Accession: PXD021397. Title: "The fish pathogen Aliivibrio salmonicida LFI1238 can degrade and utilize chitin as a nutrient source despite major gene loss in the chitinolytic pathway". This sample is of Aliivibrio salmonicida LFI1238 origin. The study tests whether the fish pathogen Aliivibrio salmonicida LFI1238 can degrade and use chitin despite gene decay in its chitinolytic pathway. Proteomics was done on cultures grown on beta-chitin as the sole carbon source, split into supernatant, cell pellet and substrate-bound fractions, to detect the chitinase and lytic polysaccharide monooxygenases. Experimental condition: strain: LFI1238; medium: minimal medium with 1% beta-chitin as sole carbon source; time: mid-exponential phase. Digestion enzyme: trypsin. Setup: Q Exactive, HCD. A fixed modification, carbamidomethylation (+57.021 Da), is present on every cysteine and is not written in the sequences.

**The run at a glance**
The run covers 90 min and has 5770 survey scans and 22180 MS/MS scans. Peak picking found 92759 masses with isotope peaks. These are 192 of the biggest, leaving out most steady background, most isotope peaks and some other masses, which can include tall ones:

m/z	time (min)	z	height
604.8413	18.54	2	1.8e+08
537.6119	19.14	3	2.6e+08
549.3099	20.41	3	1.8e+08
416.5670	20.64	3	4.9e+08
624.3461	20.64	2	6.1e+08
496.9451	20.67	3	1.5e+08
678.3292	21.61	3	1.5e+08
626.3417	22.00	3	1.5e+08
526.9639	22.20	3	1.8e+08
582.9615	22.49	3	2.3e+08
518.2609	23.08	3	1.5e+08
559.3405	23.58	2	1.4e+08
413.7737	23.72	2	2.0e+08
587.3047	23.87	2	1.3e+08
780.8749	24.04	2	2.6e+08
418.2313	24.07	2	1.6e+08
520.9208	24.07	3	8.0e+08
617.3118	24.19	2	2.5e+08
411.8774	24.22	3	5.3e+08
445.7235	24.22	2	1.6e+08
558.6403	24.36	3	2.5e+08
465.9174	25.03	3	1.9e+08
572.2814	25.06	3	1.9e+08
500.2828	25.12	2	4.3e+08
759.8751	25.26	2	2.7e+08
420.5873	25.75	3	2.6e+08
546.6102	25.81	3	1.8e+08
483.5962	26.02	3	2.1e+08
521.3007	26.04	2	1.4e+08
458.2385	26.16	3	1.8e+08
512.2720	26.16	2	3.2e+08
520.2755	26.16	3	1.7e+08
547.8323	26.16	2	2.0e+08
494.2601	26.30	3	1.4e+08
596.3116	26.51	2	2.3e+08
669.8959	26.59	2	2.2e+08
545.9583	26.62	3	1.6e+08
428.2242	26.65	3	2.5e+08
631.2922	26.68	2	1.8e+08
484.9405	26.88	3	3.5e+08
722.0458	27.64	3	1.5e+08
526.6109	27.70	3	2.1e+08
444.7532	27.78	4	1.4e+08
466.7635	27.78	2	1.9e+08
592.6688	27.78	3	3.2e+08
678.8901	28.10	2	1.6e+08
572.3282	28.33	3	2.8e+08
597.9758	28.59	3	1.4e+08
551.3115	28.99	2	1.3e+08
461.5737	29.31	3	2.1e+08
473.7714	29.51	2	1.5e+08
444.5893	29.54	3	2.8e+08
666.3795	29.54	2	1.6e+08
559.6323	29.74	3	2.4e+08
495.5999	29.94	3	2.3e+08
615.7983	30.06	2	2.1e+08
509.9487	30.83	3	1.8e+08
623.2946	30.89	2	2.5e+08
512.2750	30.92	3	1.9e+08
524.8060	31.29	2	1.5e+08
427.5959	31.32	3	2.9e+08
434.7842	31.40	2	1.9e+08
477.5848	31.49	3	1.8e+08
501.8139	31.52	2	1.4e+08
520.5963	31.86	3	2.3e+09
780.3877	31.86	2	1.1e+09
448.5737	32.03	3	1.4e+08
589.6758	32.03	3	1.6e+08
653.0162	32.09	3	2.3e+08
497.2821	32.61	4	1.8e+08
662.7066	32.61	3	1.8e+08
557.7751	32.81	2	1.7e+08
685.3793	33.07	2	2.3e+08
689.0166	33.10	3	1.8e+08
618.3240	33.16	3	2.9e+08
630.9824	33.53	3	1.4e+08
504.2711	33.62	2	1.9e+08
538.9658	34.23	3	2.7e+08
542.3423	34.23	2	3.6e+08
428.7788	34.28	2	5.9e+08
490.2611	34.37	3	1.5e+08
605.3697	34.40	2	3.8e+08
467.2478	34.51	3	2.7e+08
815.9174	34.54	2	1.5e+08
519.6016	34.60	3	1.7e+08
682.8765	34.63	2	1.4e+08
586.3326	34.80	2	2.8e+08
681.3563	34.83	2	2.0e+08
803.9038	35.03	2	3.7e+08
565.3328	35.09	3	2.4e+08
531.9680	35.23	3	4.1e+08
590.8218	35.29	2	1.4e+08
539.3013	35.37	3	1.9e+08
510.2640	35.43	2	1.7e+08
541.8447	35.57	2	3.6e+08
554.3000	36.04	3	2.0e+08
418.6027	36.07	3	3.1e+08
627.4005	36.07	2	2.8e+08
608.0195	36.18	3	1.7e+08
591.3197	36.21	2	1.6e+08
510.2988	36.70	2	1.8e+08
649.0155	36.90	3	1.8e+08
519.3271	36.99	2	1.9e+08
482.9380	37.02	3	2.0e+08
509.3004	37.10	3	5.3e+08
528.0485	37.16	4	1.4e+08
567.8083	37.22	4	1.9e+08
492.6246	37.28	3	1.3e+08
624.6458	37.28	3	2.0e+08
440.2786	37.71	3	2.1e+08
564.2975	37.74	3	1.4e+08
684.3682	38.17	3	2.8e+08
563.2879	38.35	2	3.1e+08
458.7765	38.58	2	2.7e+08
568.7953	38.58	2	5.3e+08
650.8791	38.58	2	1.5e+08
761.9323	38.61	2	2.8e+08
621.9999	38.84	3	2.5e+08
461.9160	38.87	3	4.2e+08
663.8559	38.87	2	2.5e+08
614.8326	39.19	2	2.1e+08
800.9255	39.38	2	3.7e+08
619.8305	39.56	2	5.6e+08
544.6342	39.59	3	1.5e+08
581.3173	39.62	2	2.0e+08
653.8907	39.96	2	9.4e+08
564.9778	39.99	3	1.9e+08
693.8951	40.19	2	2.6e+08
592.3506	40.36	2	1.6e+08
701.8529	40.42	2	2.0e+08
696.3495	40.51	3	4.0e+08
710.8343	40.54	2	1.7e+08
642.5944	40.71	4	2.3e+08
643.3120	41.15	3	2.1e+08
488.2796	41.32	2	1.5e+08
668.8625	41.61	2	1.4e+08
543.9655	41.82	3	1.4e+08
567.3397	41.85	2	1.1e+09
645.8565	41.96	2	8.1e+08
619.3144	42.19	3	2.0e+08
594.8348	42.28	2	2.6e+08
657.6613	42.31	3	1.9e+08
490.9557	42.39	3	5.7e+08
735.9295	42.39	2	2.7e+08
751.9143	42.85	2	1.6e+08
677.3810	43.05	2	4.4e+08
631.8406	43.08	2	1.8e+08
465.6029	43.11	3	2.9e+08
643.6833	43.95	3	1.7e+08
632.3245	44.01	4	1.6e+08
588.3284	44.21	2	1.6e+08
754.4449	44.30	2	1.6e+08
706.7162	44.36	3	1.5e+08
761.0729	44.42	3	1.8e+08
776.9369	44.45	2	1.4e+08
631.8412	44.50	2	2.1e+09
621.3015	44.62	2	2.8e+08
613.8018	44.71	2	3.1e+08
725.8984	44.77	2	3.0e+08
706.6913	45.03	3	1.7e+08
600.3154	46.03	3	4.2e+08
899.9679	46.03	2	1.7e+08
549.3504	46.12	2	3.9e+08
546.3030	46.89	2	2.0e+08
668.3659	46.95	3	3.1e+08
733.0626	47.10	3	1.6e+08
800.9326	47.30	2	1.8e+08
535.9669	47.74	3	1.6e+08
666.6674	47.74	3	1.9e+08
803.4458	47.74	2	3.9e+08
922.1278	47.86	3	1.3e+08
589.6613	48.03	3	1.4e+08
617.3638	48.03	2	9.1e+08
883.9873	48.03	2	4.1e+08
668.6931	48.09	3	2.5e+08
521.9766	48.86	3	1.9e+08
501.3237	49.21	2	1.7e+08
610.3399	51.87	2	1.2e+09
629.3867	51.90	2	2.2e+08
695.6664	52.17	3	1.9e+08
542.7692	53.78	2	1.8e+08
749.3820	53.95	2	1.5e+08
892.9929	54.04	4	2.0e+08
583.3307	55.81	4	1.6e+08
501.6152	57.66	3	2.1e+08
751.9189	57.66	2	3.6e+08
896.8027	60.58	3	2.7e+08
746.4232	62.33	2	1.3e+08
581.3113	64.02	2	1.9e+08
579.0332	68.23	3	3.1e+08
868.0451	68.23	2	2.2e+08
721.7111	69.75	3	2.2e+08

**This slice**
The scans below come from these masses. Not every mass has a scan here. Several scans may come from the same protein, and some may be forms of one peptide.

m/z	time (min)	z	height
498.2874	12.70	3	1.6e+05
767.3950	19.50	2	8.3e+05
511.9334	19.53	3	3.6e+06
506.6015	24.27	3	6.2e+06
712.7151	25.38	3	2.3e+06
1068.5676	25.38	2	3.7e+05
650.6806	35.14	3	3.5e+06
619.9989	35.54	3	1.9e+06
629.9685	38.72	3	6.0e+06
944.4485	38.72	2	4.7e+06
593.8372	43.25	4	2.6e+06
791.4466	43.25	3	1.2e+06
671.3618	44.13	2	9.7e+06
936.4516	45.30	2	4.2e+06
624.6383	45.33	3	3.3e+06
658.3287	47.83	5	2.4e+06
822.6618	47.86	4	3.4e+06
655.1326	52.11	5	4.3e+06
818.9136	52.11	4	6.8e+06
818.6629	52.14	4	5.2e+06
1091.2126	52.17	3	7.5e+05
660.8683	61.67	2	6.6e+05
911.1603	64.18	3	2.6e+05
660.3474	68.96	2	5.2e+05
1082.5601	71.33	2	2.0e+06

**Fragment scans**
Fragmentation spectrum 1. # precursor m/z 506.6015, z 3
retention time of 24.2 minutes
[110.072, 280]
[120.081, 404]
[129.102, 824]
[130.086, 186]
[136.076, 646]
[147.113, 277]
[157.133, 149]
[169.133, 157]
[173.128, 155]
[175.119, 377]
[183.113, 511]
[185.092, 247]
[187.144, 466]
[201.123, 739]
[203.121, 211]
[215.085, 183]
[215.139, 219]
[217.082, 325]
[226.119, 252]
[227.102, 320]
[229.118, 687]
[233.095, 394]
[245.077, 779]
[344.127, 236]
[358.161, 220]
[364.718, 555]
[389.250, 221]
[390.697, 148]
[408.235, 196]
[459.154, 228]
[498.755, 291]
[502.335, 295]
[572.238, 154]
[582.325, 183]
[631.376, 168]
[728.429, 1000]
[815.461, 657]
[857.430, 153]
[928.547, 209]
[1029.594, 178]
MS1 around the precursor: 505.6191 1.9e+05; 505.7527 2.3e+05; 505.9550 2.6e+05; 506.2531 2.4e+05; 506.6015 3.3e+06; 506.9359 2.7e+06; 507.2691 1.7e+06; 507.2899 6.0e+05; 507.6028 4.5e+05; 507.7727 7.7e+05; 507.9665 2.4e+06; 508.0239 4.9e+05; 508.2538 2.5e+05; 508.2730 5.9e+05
Candidates: {"LDEMTLSPELNKK": "very high"}
Source protein: Z-ring associated protein G (VSAL_I2666, B6ELY7)
Fragment ions: 129.10 y1-H2O | 130.09 y1-NH3 | 147.11 y1 | 185.09 internal-SP | 187.14 internal-TL-CO | 201.12 a2 | 215.09 internal-MT-H2O | 215.14 internal-TL | 217.08 internal-DE-CO | 227.10 internal-PE | 229.12 b2 | 233.10 internal-MT | 245.08 internal-DE | 358.16 b3 | 364.72 y6²⁺ | 389.25 y3 | 408.24 y7²⁺ | 502.34 y4 | 572.24 b5-H2O | 582.33 internal-PELNK | 631.38 y5 | 728.43 y6 | 815.46 y7 | 928.55 y8 | 1029.59 y9

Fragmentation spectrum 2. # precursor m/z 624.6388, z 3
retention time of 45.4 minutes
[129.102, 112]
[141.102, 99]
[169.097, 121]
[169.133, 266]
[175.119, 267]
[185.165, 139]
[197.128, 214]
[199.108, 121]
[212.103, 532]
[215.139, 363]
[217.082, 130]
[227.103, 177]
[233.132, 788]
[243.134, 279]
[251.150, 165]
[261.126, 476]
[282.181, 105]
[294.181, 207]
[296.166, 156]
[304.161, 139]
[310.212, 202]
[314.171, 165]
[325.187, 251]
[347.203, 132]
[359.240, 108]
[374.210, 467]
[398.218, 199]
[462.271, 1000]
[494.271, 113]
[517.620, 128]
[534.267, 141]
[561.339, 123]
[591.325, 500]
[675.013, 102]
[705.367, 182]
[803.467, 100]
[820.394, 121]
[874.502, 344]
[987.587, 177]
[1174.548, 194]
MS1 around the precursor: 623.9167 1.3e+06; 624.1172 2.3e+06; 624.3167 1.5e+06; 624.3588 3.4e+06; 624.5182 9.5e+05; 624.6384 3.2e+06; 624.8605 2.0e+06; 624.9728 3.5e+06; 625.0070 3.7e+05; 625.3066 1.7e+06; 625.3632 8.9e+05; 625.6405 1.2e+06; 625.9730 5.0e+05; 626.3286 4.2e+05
Candidates: {"ELMPNLPEQDNPFTAR": "very high"}
Source protein: Z-ring associated protein G (VSAL_I2666, B6ELY7)
Fragment ions: 175.12 y1 | 215.14 a2 | 243.13 b2 | 296.17 y5²⁺ | 325.19 internal-PNL | 347.20 y3 | 494.27 y4 | 591.33 y5 | 705.37 y6 | 820.39 y7 | 1174.55 y10

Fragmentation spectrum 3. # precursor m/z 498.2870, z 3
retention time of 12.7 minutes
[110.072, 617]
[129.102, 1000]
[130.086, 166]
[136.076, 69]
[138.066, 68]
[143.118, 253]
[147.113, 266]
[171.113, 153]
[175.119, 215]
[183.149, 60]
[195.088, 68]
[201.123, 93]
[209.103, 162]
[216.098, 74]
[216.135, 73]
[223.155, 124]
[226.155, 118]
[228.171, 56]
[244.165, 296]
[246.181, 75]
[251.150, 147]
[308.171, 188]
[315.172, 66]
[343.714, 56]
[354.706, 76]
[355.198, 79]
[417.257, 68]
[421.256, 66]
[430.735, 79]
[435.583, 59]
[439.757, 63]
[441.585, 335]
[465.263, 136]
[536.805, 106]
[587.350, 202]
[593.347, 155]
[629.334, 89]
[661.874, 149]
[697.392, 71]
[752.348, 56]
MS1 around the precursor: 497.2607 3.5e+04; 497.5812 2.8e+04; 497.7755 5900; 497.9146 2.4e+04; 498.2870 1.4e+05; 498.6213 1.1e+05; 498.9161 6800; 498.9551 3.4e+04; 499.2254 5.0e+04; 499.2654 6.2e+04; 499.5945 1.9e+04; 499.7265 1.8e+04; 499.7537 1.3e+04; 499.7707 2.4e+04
Candidates: {"VAHIKEEVSKQPK": "very high"}
Source protein: Z-ring associated protein G (VSAL_I2666, B6ELY7)
Fragment ions: 110.07 H immonium | 129.10 y1-H2O | 130.09 y1-NH3 | 143.12 a2 | 147.11 y1 | 171.11 b2 | 209.10 internal-AH | 216.14 internal-SK | 223.16 internal-HI-CO | 226.16 y2-H2O | 244.17 y2 | 251.15 internal-HI | 308.17 b3 | 343.71 y6²⁺ | 355.20 y3-NH3 | 421.26 b4 | 441.59 y11³⁺ | 465.26 y12³⁺ | 536.81 y9²⁺ | 587.35 y5 | 593.35 y10²⁺ | 661.87 y11²⁺ | 697.39 y12²⁺

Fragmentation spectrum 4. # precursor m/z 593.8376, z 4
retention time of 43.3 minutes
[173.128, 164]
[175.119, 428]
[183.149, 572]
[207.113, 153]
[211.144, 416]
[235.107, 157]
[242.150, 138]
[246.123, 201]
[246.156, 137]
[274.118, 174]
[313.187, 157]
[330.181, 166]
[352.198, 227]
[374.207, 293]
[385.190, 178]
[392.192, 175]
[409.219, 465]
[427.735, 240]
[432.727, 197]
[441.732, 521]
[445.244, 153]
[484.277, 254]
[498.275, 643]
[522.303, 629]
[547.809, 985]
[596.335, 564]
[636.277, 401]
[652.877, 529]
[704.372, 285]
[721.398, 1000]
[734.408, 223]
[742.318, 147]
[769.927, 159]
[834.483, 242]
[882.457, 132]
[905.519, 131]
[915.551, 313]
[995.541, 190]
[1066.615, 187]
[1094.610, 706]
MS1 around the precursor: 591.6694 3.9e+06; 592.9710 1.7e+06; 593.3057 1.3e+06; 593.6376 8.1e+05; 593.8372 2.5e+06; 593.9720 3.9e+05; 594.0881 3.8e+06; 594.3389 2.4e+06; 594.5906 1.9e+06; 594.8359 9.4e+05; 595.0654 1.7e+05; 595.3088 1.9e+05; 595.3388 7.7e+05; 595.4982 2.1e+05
Candidates: {"FSGRPHSIIVPIYAIQAIYAR": "very high"}
Source protein: Stringent starvation protein B (sspB, B6ELI9)
Fragment ions: 175.12 y1 | 183.15 internal-PI-CO | 207.11 a2 | 211.14 internal-PI | 235.11 b2 | 242.15 internal-IQ | 246.16 y2 | 274.12 b3-H2O | 313.19 internal-AIQ | 374.21 internal-PIY | 385.19 b7²⁺ | 392.19 y3-NH3 | 409.22 y3 | 432.73 b8-H2O²⁺ | 441.73 b8²⁺ | 445.24 internal-PIYA | 498.28 b9²⁺ | 522.30 y4 | 547.81 b10²⁺ | 596.34 b11²⁺ | 652.88 b12²⁺ | 704.37 y6-NH3 | 721.40 y6 | 734.41 b13²⁺ | 769.93 b14²⁺ | 834.48 y7 | 882.46 b8 | 905.52 y8 | 995.54 b9 | 1066.62 a10 | 1094.61 b10

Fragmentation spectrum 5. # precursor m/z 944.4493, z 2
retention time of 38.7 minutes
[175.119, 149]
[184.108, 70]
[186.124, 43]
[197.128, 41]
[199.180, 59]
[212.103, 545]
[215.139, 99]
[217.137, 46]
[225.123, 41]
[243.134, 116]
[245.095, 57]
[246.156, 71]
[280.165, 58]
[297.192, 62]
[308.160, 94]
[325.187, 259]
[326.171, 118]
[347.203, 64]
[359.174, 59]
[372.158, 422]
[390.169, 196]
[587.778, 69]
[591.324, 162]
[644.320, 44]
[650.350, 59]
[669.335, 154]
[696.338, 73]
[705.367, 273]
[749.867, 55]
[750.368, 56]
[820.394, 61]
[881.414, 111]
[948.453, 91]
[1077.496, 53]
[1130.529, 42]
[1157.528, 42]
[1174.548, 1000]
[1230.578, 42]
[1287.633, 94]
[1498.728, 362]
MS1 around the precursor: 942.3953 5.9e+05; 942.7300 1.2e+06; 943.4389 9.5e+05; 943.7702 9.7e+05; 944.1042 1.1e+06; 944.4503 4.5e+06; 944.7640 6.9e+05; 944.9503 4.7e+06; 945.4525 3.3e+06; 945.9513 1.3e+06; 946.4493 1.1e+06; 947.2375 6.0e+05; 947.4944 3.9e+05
Against scan 2, this peptide measures about 15.99 Da heavier. Recurring here: that scan's b2, y1, y3, y5, y6, y7 and y10.
Candidates: {"ELM[Oxidation]PNLPEQDNPFTAR": "very high"}
Source protein: Z-ring associated protein G (VSAL_I2666, B6ELY7)
Fragment ions: 175.12 y1 | 184.11 internal-PN-CO | 212.10 internal-PN | 215.14 a2 | 225.12 b2-H2O | 243.13 b2 | 245.10 internal-M[Oxidation]P | 246.16 y2 | 325.19 internal-PNL | 326.17 b3-CH4SO | 347.20 y3 | 359.17 internal-NPF | 372.16 b3-H2O | 390.17 b3 | 587.78 y10²⁺ | 591.32 y5 | 644.32 y11²⁺ | 650.35 b6-CH4SO | 696.34 b6-H2O | 705.37 y6 | 749.87 y13²⁺ | 750.37 y13²⁺ M+1 | 820.39 y7 | 948.45 y8 | 1077.50 y9 | 1157.53 y10-NH3 | 1174.55 y10 | 1287.63 y11 | 1498.73 y13

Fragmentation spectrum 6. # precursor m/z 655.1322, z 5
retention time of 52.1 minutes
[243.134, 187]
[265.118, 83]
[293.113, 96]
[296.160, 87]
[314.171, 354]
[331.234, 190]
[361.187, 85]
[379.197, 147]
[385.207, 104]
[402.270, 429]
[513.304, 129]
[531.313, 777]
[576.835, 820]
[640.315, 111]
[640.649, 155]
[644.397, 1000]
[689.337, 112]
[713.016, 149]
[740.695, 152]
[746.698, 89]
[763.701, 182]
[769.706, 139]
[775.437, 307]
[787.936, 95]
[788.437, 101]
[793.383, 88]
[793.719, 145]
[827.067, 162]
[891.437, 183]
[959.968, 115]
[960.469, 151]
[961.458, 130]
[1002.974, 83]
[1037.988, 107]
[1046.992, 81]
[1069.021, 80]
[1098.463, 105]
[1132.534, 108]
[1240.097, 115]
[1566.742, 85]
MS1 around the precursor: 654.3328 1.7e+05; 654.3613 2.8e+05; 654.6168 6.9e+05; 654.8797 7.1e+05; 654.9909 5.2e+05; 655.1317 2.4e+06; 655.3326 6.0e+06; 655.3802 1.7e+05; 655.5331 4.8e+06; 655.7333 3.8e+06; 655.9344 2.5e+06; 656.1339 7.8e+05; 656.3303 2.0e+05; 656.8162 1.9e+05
Candidates: {"SKYELEQYRQELVDHFATSATMLEALAK": "high"}
Source protein: Z-ring associated protein G (VSAL_I2666, B6ELY7)
Fragment ions: 243.13 internal-EL | 265.12 internal-YE-CO | 293.11 internal-YE | 296.16 internal-LEA-H2O | 314.17 internal-LEA | 331.23 y3 | 361.19 b3-H2O | 379.20 b3 | 385.21 internal-EALA | 402.27 y4 | 513.30 y5-H2O | 531.31 y5 | 640.32 b15³⁺ | 640.65 b15³⁺ M+1 | 644.40 y6 | 689.34 b16³⁺ | 713.02 b17³⁺ | 746.70 b18³⁺ | 775.44 y7 | 891.44 b14²⁺ | 959.97 b15²⁺ | 960.47 b15²⁺ M+1 | 1069.02 b17²⁺ | 1240.10 b21-H2O²⁺

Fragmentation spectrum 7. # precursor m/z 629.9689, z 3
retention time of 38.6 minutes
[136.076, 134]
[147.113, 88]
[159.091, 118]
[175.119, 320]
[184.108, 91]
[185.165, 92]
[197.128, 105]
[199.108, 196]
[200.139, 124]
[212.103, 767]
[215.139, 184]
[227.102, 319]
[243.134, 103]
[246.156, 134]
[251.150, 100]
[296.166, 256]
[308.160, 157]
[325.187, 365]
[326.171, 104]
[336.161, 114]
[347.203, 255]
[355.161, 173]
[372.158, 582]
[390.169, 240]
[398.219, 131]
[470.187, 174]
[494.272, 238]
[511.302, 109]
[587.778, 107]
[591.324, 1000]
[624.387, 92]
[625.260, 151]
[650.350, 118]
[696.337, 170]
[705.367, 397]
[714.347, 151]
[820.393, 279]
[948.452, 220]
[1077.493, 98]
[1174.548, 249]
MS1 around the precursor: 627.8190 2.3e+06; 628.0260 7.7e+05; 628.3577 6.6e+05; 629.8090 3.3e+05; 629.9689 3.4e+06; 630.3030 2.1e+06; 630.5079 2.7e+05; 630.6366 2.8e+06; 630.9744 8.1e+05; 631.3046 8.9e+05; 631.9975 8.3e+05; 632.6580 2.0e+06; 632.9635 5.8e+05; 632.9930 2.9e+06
The same neutral mass as scan 5, at another charge and at about the same time. Shared peaks include scan 5's y3, y5, y6, y7, y8, y9, y10 and y10²⁺.
Candidates: {"ELM[Oxidation]PNLPEQDNPFTAR": "very high"}
Source protein: Z-ring associated protein G (VSAL_I2666, B6ELY7)
Fragment ions: 175.12 y1 | 184.11 internal-PN-CO | 199.11 internal-PE-CO | 212.10 internal-PN | 215.14 a2 | 227.10 internal-PE | 243.13 b2 | 246.16 y2 | 296.17 y5²⁺ | 325.19 internal-PNL | 326.17 b3-CH4SO | 347.20 y3 | 355.16 internal-PEQ | 372.16 b3-H2O | 390.17 b3 | 470.19 internal-PEQD | 494.27 y4 | 587.78 y10²⁺ | 591.32 y5 | 650.35 b6-CH4SO | 696.34 b6-H2O | 705.37 y6 | 714.35 b6 | 820.39 y7 | 948.45 y8 | 1077.49 y9 | 1174.55 y10

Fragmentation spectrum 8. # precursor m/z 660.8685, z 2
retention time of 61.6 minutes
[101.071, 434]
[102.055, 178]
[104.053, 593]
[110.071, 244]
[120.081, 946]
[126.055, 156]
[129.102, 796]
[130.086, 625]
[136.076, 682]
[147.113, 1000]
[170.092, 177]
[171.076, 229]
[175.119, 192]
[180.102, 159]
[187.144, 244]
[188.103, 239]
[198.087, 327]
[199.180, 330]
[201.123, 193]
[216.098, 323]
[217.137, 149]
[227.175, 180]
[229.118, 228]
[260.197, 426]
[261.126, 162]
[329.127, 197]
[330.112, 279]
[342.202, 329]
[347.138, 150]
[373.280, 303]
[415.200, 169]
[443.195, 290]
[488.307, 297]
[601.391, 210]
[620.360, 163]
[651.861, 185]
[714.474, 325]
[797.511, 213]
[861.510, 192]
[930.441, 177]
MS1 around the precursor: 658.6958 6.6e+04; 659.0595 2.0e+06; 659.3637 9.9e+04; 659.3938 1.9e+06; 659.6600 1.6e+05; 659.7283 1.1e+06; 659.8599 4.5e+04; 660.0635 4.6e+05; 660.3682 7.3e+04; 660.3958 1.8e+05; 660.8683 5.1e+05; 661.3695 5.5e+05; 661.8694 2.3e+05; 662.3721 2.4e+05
Candidates: {"QSMLM[Oxidation]LLDLLK": "very high"}
Source protein: HTH-type transcriptional repressor CytR (cytR, B6EMM2)
Fragment ions: 101.07 a1 | 104.05 M immonium | 129.10 y1-H2O | 130.09 y1-NH3 | 147.11 y1 | 188.10 a2 | 198.09 b2-H2O | 199.18 internal-LL-CO | 201.12 internal-LD-CO | 216.10 b2 | 227.18 internal-LL | 229.12 internal-LD | 260.20 y2 | 261.13 internal-LM[Oxidation] | 329.13 b3-H2O | 330.11 b3-NH3 | 342.20 internal-LLD | 347.14 b3 | 373.28 y3 | 443.20 b4-NH3 | 488.31 y4 | 601.39 y5 | 651.86 parent-H2O²⁺ | 714.47 y6 | 797.51 y7-CH4SO | 861.51 y7 | 930.44 b8-H2O

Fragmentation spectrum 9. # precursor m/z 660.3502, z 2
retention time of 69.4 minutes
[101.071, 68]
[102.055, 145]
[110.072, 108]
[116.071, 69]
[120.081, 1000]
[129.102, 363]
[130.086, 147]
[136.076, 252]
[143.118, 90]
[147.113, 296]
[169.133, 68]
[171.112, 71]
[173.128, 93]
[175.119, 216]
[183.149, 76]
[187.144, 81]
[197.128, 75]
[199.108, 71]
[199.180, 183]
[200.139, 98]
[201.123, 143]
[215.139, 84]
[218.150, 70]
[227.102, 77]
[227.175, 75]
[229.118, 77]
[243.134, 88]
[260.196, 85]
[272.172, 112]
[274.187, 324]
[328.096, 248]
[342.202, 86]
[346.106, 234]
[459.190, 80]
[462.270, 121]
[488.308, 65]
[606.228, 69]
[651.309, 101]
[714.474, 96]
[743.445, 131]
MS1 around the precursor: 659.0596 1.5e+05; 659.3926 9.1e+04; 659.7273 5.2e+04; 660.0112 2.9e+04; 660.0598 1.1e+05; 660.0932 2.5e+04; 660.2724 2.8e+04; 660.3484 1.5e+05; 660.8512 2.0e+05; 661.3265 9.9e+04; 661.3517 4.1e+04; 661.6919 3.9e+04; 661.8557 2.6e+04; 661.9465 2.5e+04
Compared with scan 8, this peptide measures about 1.04 Da lighter. Recurring here: scan 8's y1, y2, y4 and y6. Shifted by that mass: scan 8's b3 to 346.11.
Candidates: {"[Gln->pyro-Glu]-QSM[Oxidation]LM[Oxidation]LLDLLK": "very high"}
Source protein: HTH-type transcriptional repressor CytR (cytR, B6EMM2)
Fragment ions: 101.07 Q immonium | 129.10 y1-H2O | 130.09 y1-NH3 | 147.11 y1 | 260.20 y2 | 328.10 b3-H2O | 342.20 internal-LLD | 346.11 b3 | 459.19 b4 | 488.31 y4 | 606.23 b5 | 714.47 y6

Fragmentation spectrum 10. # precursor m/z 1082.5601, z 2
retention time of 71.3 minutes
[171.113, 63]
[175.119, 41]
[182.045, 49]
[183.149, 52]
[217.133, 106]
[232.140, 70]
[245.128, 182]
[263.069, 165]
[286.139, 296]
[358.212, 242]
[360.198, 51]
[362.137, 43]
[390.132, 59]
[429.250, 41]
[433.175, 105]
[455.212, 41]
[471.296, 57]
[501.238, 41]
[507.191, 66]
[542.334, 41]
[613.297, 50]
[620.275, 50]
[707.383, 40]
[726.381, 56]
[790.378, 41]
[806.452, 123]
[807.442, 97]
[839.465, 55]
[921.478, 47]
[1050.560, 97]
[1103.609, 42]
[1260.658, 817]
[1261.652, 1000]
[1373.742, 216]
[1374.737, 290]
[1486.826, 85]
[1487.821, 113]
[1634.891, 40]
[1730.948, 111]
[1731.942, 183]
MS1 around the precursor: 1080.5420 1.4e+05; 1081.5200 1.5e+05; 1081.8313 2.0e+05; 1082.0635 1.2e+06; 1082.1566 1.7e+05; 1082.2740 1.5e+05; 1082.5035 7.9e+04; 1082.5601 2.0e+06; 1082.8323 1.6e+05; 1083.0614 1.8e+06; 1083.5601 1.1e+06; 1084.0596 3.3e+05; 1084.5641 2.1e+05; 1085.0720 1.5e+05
Candidates: not identified
Part of the spectrum fits: AVDM[Oxidation]PFLLPIEDVFSIQGR, 2+, precursor 1082.06. Ions: 171.11 b2 | 175.12 y1 | 232.14 y2 | 286.14 b3 | 360.20 y3 | 433.18 b4 | 707.38 y6 | 790.38 b7 | 806.45 y7 | 921.48 y8 | 1260.66 y11 | 1373.74 y12 | 1486.83 y13 | 1730.95 y15

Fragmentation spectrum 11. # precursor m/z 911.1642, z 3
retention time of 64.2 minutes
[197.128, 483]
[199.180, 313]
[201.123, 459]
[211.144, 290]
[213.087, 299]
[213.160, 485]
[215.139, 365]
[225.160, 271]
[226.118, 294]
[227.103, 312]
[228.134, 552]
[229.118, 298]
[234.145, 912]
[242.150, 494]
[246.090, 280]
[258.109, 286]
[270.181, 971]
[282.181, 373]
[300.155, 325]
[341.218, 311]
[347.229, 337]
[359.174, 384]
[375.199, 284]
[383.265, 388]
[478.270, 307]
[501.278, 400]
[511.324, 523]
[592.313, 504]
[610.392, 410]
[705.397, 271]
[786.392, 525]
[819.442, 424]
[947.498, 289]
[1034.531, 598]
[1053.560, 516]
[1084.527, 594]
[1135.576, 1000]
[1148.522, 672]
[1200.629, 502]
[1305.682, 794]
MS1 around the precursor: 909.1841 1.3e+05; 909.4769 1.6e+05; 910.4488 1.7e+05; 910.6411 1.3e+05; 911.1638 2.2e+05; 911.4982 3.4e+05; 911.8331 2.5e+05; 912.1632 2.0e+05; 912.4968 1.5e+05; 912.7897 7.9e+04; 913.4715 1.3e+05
Candidates: {"VAVIQVGEEQFLIGITSQNINMLSK": "very high"}
Source protein: Flagellar protein (fliO, B6EJC9)
Fragment ions: 197.13 internal-IT-H2O | 201.12 internal-LS | 213.16 internal-VI | 215.14 internal-IT | 228.13 internal-QV | 234.15 y2 | 242.15 internal-IQ | 246.09 internal-NM | 258.11 internal-EQ | 270.18 b3 | 341.22 internal-VIQ | 347.23 y3 | 359.17 internal-INM | 383.27 b4 | 478.27 y4 | 511.32 b5 | 592.31 y5 | 610.39 b6 | 705.40 y6 | 819.44 y7 | 947.50 y8 | 1034.53 y9 | 1053.56 b10 | 1135.58 y10 | 1200.63 b11 | 1305.68 y12

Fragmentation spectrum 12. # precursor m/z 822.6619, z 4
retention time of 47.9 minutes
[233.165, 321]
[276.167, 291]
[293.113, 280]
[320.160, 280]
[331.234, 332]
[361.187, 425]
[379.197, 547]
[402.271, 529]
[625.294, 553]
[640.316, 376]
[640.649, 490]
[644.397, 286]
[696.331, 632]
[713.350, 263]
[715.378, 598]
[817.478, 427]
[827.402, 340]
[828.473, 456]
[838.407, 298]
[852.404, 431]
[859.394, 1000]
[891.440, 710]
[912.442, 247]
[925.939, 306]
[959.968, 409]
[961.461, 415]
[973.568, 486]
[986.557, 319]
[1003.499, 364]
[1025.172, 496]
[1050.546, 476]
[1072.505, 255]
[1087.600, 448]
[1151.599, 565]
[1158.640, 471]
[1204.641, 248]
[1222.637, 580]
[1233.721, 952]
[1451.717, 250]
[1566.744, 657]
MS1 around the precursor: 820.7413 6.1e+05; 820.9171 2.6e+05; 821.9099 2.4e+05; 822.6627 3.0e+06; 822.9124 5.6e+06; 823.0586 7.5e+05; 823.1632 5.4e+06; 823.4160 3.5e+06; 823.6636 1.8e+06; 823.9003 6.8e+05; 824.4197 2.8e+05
Against scan 6, the neutral mass is about 15.99 Da heavier. Recurring here: that scan's b3, b14²⁺, b15²⁺, b15³⁺, y3, y4 and y6.
Candidates: {"SKYELEQYRQELVDHFATSATM[Oxidation]LEALAK": "high"}
Source protein: Z-ring associated protein G (VSAL_I2666, B6ELY7)
Fragment ions: 320.16 internal-FAT | 331.23 y3 | 361.19 b3-H2O | 379.20 b3 | 402.27 y4 | 640.32 b15³⁺ | 640.65 b15³⁺ M+1 | 644.40 y6 | 891.44 b14²⁺ | 959.97 b15²⁺ | 986.56 y10-CH4SO | 1050.55 y10 | 1087.60 y11-CH4SO | 1151.60 y11 | 1158.64 y12-CH4SO | 1222.64 y12
Probable second peptide in the scan: GVNGYVGIEQETFNVYAGYETR, 3+, precursor 822.73. Ions: 276.17 y2 | 625.29 y5 | 696.33 y6 | 859.39 y7 | 1072.51 y9

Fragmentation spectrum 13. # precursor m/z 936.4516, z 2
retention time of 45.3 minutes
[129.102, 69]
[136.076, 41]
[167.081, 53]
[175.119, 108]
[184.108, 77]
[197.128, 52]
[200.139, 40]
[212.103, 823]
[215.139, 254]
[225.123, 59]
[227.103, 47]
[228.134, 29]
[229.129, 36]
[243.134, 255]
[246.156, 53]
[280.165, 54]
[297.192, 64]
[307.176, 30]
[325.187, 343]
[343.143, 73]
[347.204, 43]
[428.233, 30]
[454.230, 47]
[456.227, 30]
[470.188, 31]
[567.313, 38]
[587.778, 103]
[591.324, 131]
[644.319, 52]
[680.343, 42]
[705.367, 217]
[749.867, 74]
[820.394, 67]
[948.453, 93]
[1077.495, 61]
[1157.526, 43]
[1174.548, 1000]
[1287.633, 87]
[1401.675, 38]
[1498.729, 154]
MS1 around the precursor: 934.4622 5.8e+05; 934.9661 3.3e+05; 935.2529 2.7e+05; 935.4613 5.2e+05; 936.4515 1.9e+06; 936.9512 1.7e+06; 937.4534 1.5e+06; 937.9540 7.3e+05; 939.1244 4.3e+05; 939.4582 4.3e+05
The same neutral mass as scan 2, at another charge and at about the same time. Shared peaks include scan 2's b2, y1, y3, y5, y6, y7 and y10.
Candidates: {"ELMPNLPEQDNPFTAR": "very high"}
Source protein: Z-ring associated protein G (VSAL_I2666, B6ELY7)
Fragment ions: 175.12 y1 | 184.11 internal-PN-CO | 200.14 internal-NL-CO | 212.10 internal-PN | 215.14 a2 | 225.12 b2-H2O | 227.10 internal-PE | 228.13 internal-NL | 229.13 y2-NH3 | 243.13 b2 | 246.16 y2 | 325.19 internal-PNL | 343.14 internal-MPN | 347.20 y3 | 454.23 internal-NLPE | 456.23 internal-LMPN | 470.19 internal-PEQD | 587.78 y10²⁺ | 591.32 y5 | 644.32 y11²⁺ | 680.34 b6-H2O | 705.37 y6 | 749.87 y13²⁺ | 820.39 y7 | 948.45 y8 | 1077.50 y9 | 1157.53 y10-NH3 | 1174.55 y10 | 1287.63 y11 | 1401.68 y12 | 1498.73 y13

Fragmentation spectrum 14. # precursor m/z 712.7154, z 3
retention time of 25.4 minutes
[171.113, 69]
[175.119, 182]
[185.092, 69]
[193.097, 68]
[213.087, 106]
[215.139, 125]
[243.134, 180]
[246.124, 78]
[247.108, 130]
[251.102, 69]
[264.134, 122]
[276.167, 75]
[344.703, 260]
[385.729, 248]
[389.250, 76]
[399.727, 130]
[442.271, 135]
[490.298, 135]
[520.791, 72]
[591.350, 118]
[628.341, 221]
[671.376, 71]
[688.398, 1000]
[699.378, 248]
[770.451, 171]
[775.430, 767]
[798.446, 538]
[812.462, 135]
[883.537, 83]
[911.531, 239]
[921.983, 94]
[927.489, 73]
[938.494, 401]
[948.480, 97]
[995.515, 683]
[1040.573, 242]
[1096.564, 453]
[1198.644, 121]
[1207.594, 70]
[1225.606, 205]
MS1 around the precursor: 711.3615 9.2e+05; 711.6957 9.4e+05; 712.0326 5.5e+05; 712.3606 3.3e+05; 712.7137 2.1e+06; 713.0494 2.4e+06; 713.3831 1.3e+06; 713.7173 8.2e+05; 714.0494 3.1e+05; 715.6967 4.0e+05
Candidates: {"KRVEDAVLETGYSPTTLTR": "very high"}
Source protein: HTH-type transcriptional repressor CytR (cytR, B6EMM2)
Fragment ions: 171.11 internal-AV | 175.12 y1 | 185.09 internal-SP | 215.14 internal-TL | 243.13 internal-LE | 251.10 internal-YS | 276.17 y2 | 344.70 y6²⁺ | 389.25 y3 | 399.73 b7²⁺ | 490.30 y4 | 520.79 b9²⁺ | 591.35 y5 | 628.34 b5 | 671.38 y6-NH3 | 688.40 y6 | 699.38 b6 | 770.45 a7 | 775.43 y7 | 798.45 b7 | 883.54 a8 | 911.53 b8 | 921.98 b17-H2O²⁺ | 938.49 y8 | 995.52 y9 | 1040.57 b9 | 1096.56 y10 | 1198.64 b11 | 1207.59 y11-H2O | 1225.61 y11

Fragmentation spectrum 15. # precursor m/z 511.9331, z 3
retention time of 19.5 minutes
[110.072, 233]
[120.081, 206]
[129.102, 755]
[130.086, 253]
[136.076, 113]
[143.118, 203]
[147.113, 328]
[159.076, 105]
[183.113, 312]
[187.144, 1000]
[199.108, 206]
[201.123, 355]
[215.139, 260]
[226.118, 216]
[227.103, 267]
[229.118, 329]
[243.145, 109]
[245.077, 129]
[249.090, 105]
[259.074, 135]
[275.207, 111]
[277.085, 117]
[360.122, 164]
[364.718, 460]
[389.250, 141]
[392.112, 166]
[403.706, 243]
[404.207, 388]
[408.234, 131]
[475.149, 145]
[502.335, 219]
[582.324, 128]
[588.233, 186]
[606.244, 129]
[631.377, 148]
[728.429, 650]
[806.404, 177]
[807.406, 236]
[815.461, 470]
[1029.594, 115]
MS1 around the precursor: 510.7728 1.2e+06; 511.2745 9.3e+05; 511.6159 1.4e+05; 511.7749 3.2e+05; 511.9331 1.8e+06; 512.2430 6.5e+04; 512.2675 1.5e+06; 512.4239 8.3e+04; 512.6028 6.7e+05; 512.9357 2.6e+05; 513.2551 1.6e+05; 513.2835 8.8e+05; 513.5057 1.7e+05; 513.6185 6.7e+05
Against scan 1, this peptide measures about 15.99 Da heavier. Recurring here: that scan's y3, y4, y5, y6, y6²⁺, y7, y7²⁺ and y9.
Candidates: {"LDEM[Oxidation]TLSPELNKK": "very high"}
Source protein: Z-ring associated protein G (VSAL_I2666, B6ELY7)
Fragment ions: 129.10 y1-H2O | 130.09 y1-NH3 | 147.11 y1 | 201.12 a2 | 229.12 b2 | 275.21 y2 | 364.72 y6²⁺ | 389.25 y3 | 392.11 internal-DEM[Oxidation] | 408.23 y7²⁺ | 502.34 y4 | 582.32 internal-PELNK | 588.23 b5-H2O | 606.24 b5 | 631.38 y5 | 728.43 y6 | 815.46 y7 | 1029.59 y9

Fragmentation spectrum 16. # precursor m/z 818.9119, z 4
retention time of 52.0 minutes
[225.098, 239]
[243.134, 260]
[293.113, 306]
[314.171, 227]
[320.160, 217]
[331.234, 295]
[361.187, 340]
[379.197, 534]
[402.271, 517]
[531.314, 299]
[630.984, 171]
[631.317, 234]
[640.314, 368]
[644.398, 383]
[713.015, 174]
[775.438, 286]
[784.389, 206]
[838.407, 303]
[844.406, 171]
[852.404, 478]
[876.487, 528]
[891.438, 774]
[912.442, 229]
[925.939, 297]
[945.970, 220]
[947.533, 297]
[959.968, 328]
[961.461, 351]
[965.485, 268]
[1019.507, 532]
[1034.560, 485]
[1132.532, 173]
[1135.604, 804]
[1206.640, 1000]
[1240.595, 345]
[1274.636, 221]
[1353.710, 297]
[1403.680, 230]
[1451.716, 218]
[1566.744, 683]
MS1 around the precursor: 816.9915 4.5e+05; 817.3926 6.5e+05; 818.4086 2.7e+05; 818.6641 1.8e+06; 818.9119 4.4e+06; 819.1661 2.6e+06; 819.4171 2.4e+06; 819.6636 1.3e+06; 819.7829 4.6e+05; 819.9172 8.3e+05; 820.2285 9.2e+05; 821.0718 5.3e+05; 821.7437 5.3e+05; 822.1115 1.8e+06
Candidates: {"SKYELEQYRQELVDHFATSATMLEALAK with an M+1 precursor": "very high"}
Source protein: Z-ring associated protein G (VSAL_I2666, B6ELY7)
Fragment ions: 243.13 internal-EL | 293.11 internal-YE | 314.17 internal-LEA | 320.16 internal-FAT | 331.23 y3 | 361.19 b3-H2O | 379.20 b3 | 402.27 y4 | 531.31 y5 | 640.31 b15³⁺ | 644.40 y6 | 713.02 b17³⁺ | 775.44 y7 | 784.39 b12²⁺ | 876.49 y8 | 891.44 b14²⁺ | 959.97 b15²⁺ | 965.49 y18-NH3²⁺ | 1019.51 y26³⁺ | 1034.56 y10 | 1135.60 y11 | 1206.64 y12 | 1240.60 b21-NH3²⁺ | 1353.71 y13

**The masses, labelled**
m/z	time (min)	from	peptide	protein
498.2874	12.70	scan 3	VAHIKEEVSKQPK	Z-ring associated protein G (B6ELY7)
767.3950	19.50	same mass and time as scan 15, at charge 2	LDEM[Oxidation]TLSPELNKK	Z-ring associated protein G (B6ELY7)
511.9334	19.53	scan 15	LDEM[Oxidation]TLSPELNKK	Z-ring associated protein G (B6ELY7)
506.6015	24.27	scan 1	LDEMTLSPELNKK	Z-ring associated protein G (B6ELY7)
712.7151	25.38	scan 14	KRVEDAVLETGYSPTTLTR	cytR
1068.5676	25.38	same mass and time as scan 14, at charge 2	KRVEDAVLETGYSPTTLTR	cytR
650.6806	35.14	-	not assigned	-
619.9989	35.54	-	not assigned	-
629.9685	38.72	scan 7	ELM[Oxidation]PNLPEQDNPFTAR	Z-ring associated protein G (B6ELY7)
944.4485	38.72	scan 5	ELM[Oxidation]PNLPEQDNPFTAR	Z-ring associated protein G (B6ELY7)
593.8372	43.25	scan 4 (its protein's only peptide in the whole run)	FSGRPHSIIVPIYAIQAIYAR	sspB (rests on one peptide)
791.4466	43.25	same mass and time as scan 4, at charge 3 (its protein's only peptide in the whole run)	FSGRPHSIIVPIYAIQAIYAR	sspB (rests on one peptide)
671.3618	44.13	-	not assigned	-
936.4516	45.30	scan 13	ELMPNLPEQDNPFTAR	Z-ring associated protein G (B6ELY7)
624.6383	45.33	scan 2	ELMPNLPEQDNPFTAR	Z-ring associated protein G (B6ELY7)
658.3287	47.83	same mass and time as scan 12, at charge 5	SKYELEQYRQELVDHFATSATM[Oxidation]LEALAK	Z-ring associated protein G (B6ELY7)
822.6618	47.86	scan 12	SKYELEQYRQELVDHFATSATM[Oxidation]LEALAK	Z-ring associated protein G (B6ELY7)
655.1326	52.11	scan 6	SKYELEQYRQELVDHFATSATMLEALAK	Z-ring associated protein G (B6ELY7)
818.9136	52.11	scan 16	SKYELEQYRQELVDHFATSATMLEALAK with an M+1 precursor	Z-ring associated protein G (B6ELY7)
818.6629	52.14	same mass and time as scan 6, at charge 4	SKYELEQYRQELVDHFATSATMLEALAK	Z-ring associated protein G (B6ELY7)
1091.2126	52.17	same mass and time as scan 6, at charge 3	SKYELEQYRQELVDHFATSATMLEALAK	Z-ring associated protein G (B6ELY7)
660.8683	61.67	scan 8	QSMLM[Oxidation]LLDLLK	cytR
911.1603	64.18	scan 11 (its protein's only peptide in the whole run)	VAVIQVGEEQFLIGITSQNINMLSK	fliO (rests on one peptide)
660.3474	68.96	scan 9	[Gln->pyro-Glu]-QSM[Oxidation]LM[Oxidation]LLDLLK	cytR
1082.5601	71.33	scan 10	not assigned	-

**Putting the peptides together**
- Scans 1, 2, 3, 5, 6, 7, 12, 13, 15 and 16: 4 peptides of Z-ring associated protein G (VSAL_I2666, B6ELY7). These scans cover residues 41-68 and 83-124 of its 151 residues.
- Scans 8, 9 and 14: 2 peptides of HTH-type transcriptional repressor CytR (cytR, B6EMM2). These scans cover residues 34-52 and 298-308 of its 335 residues.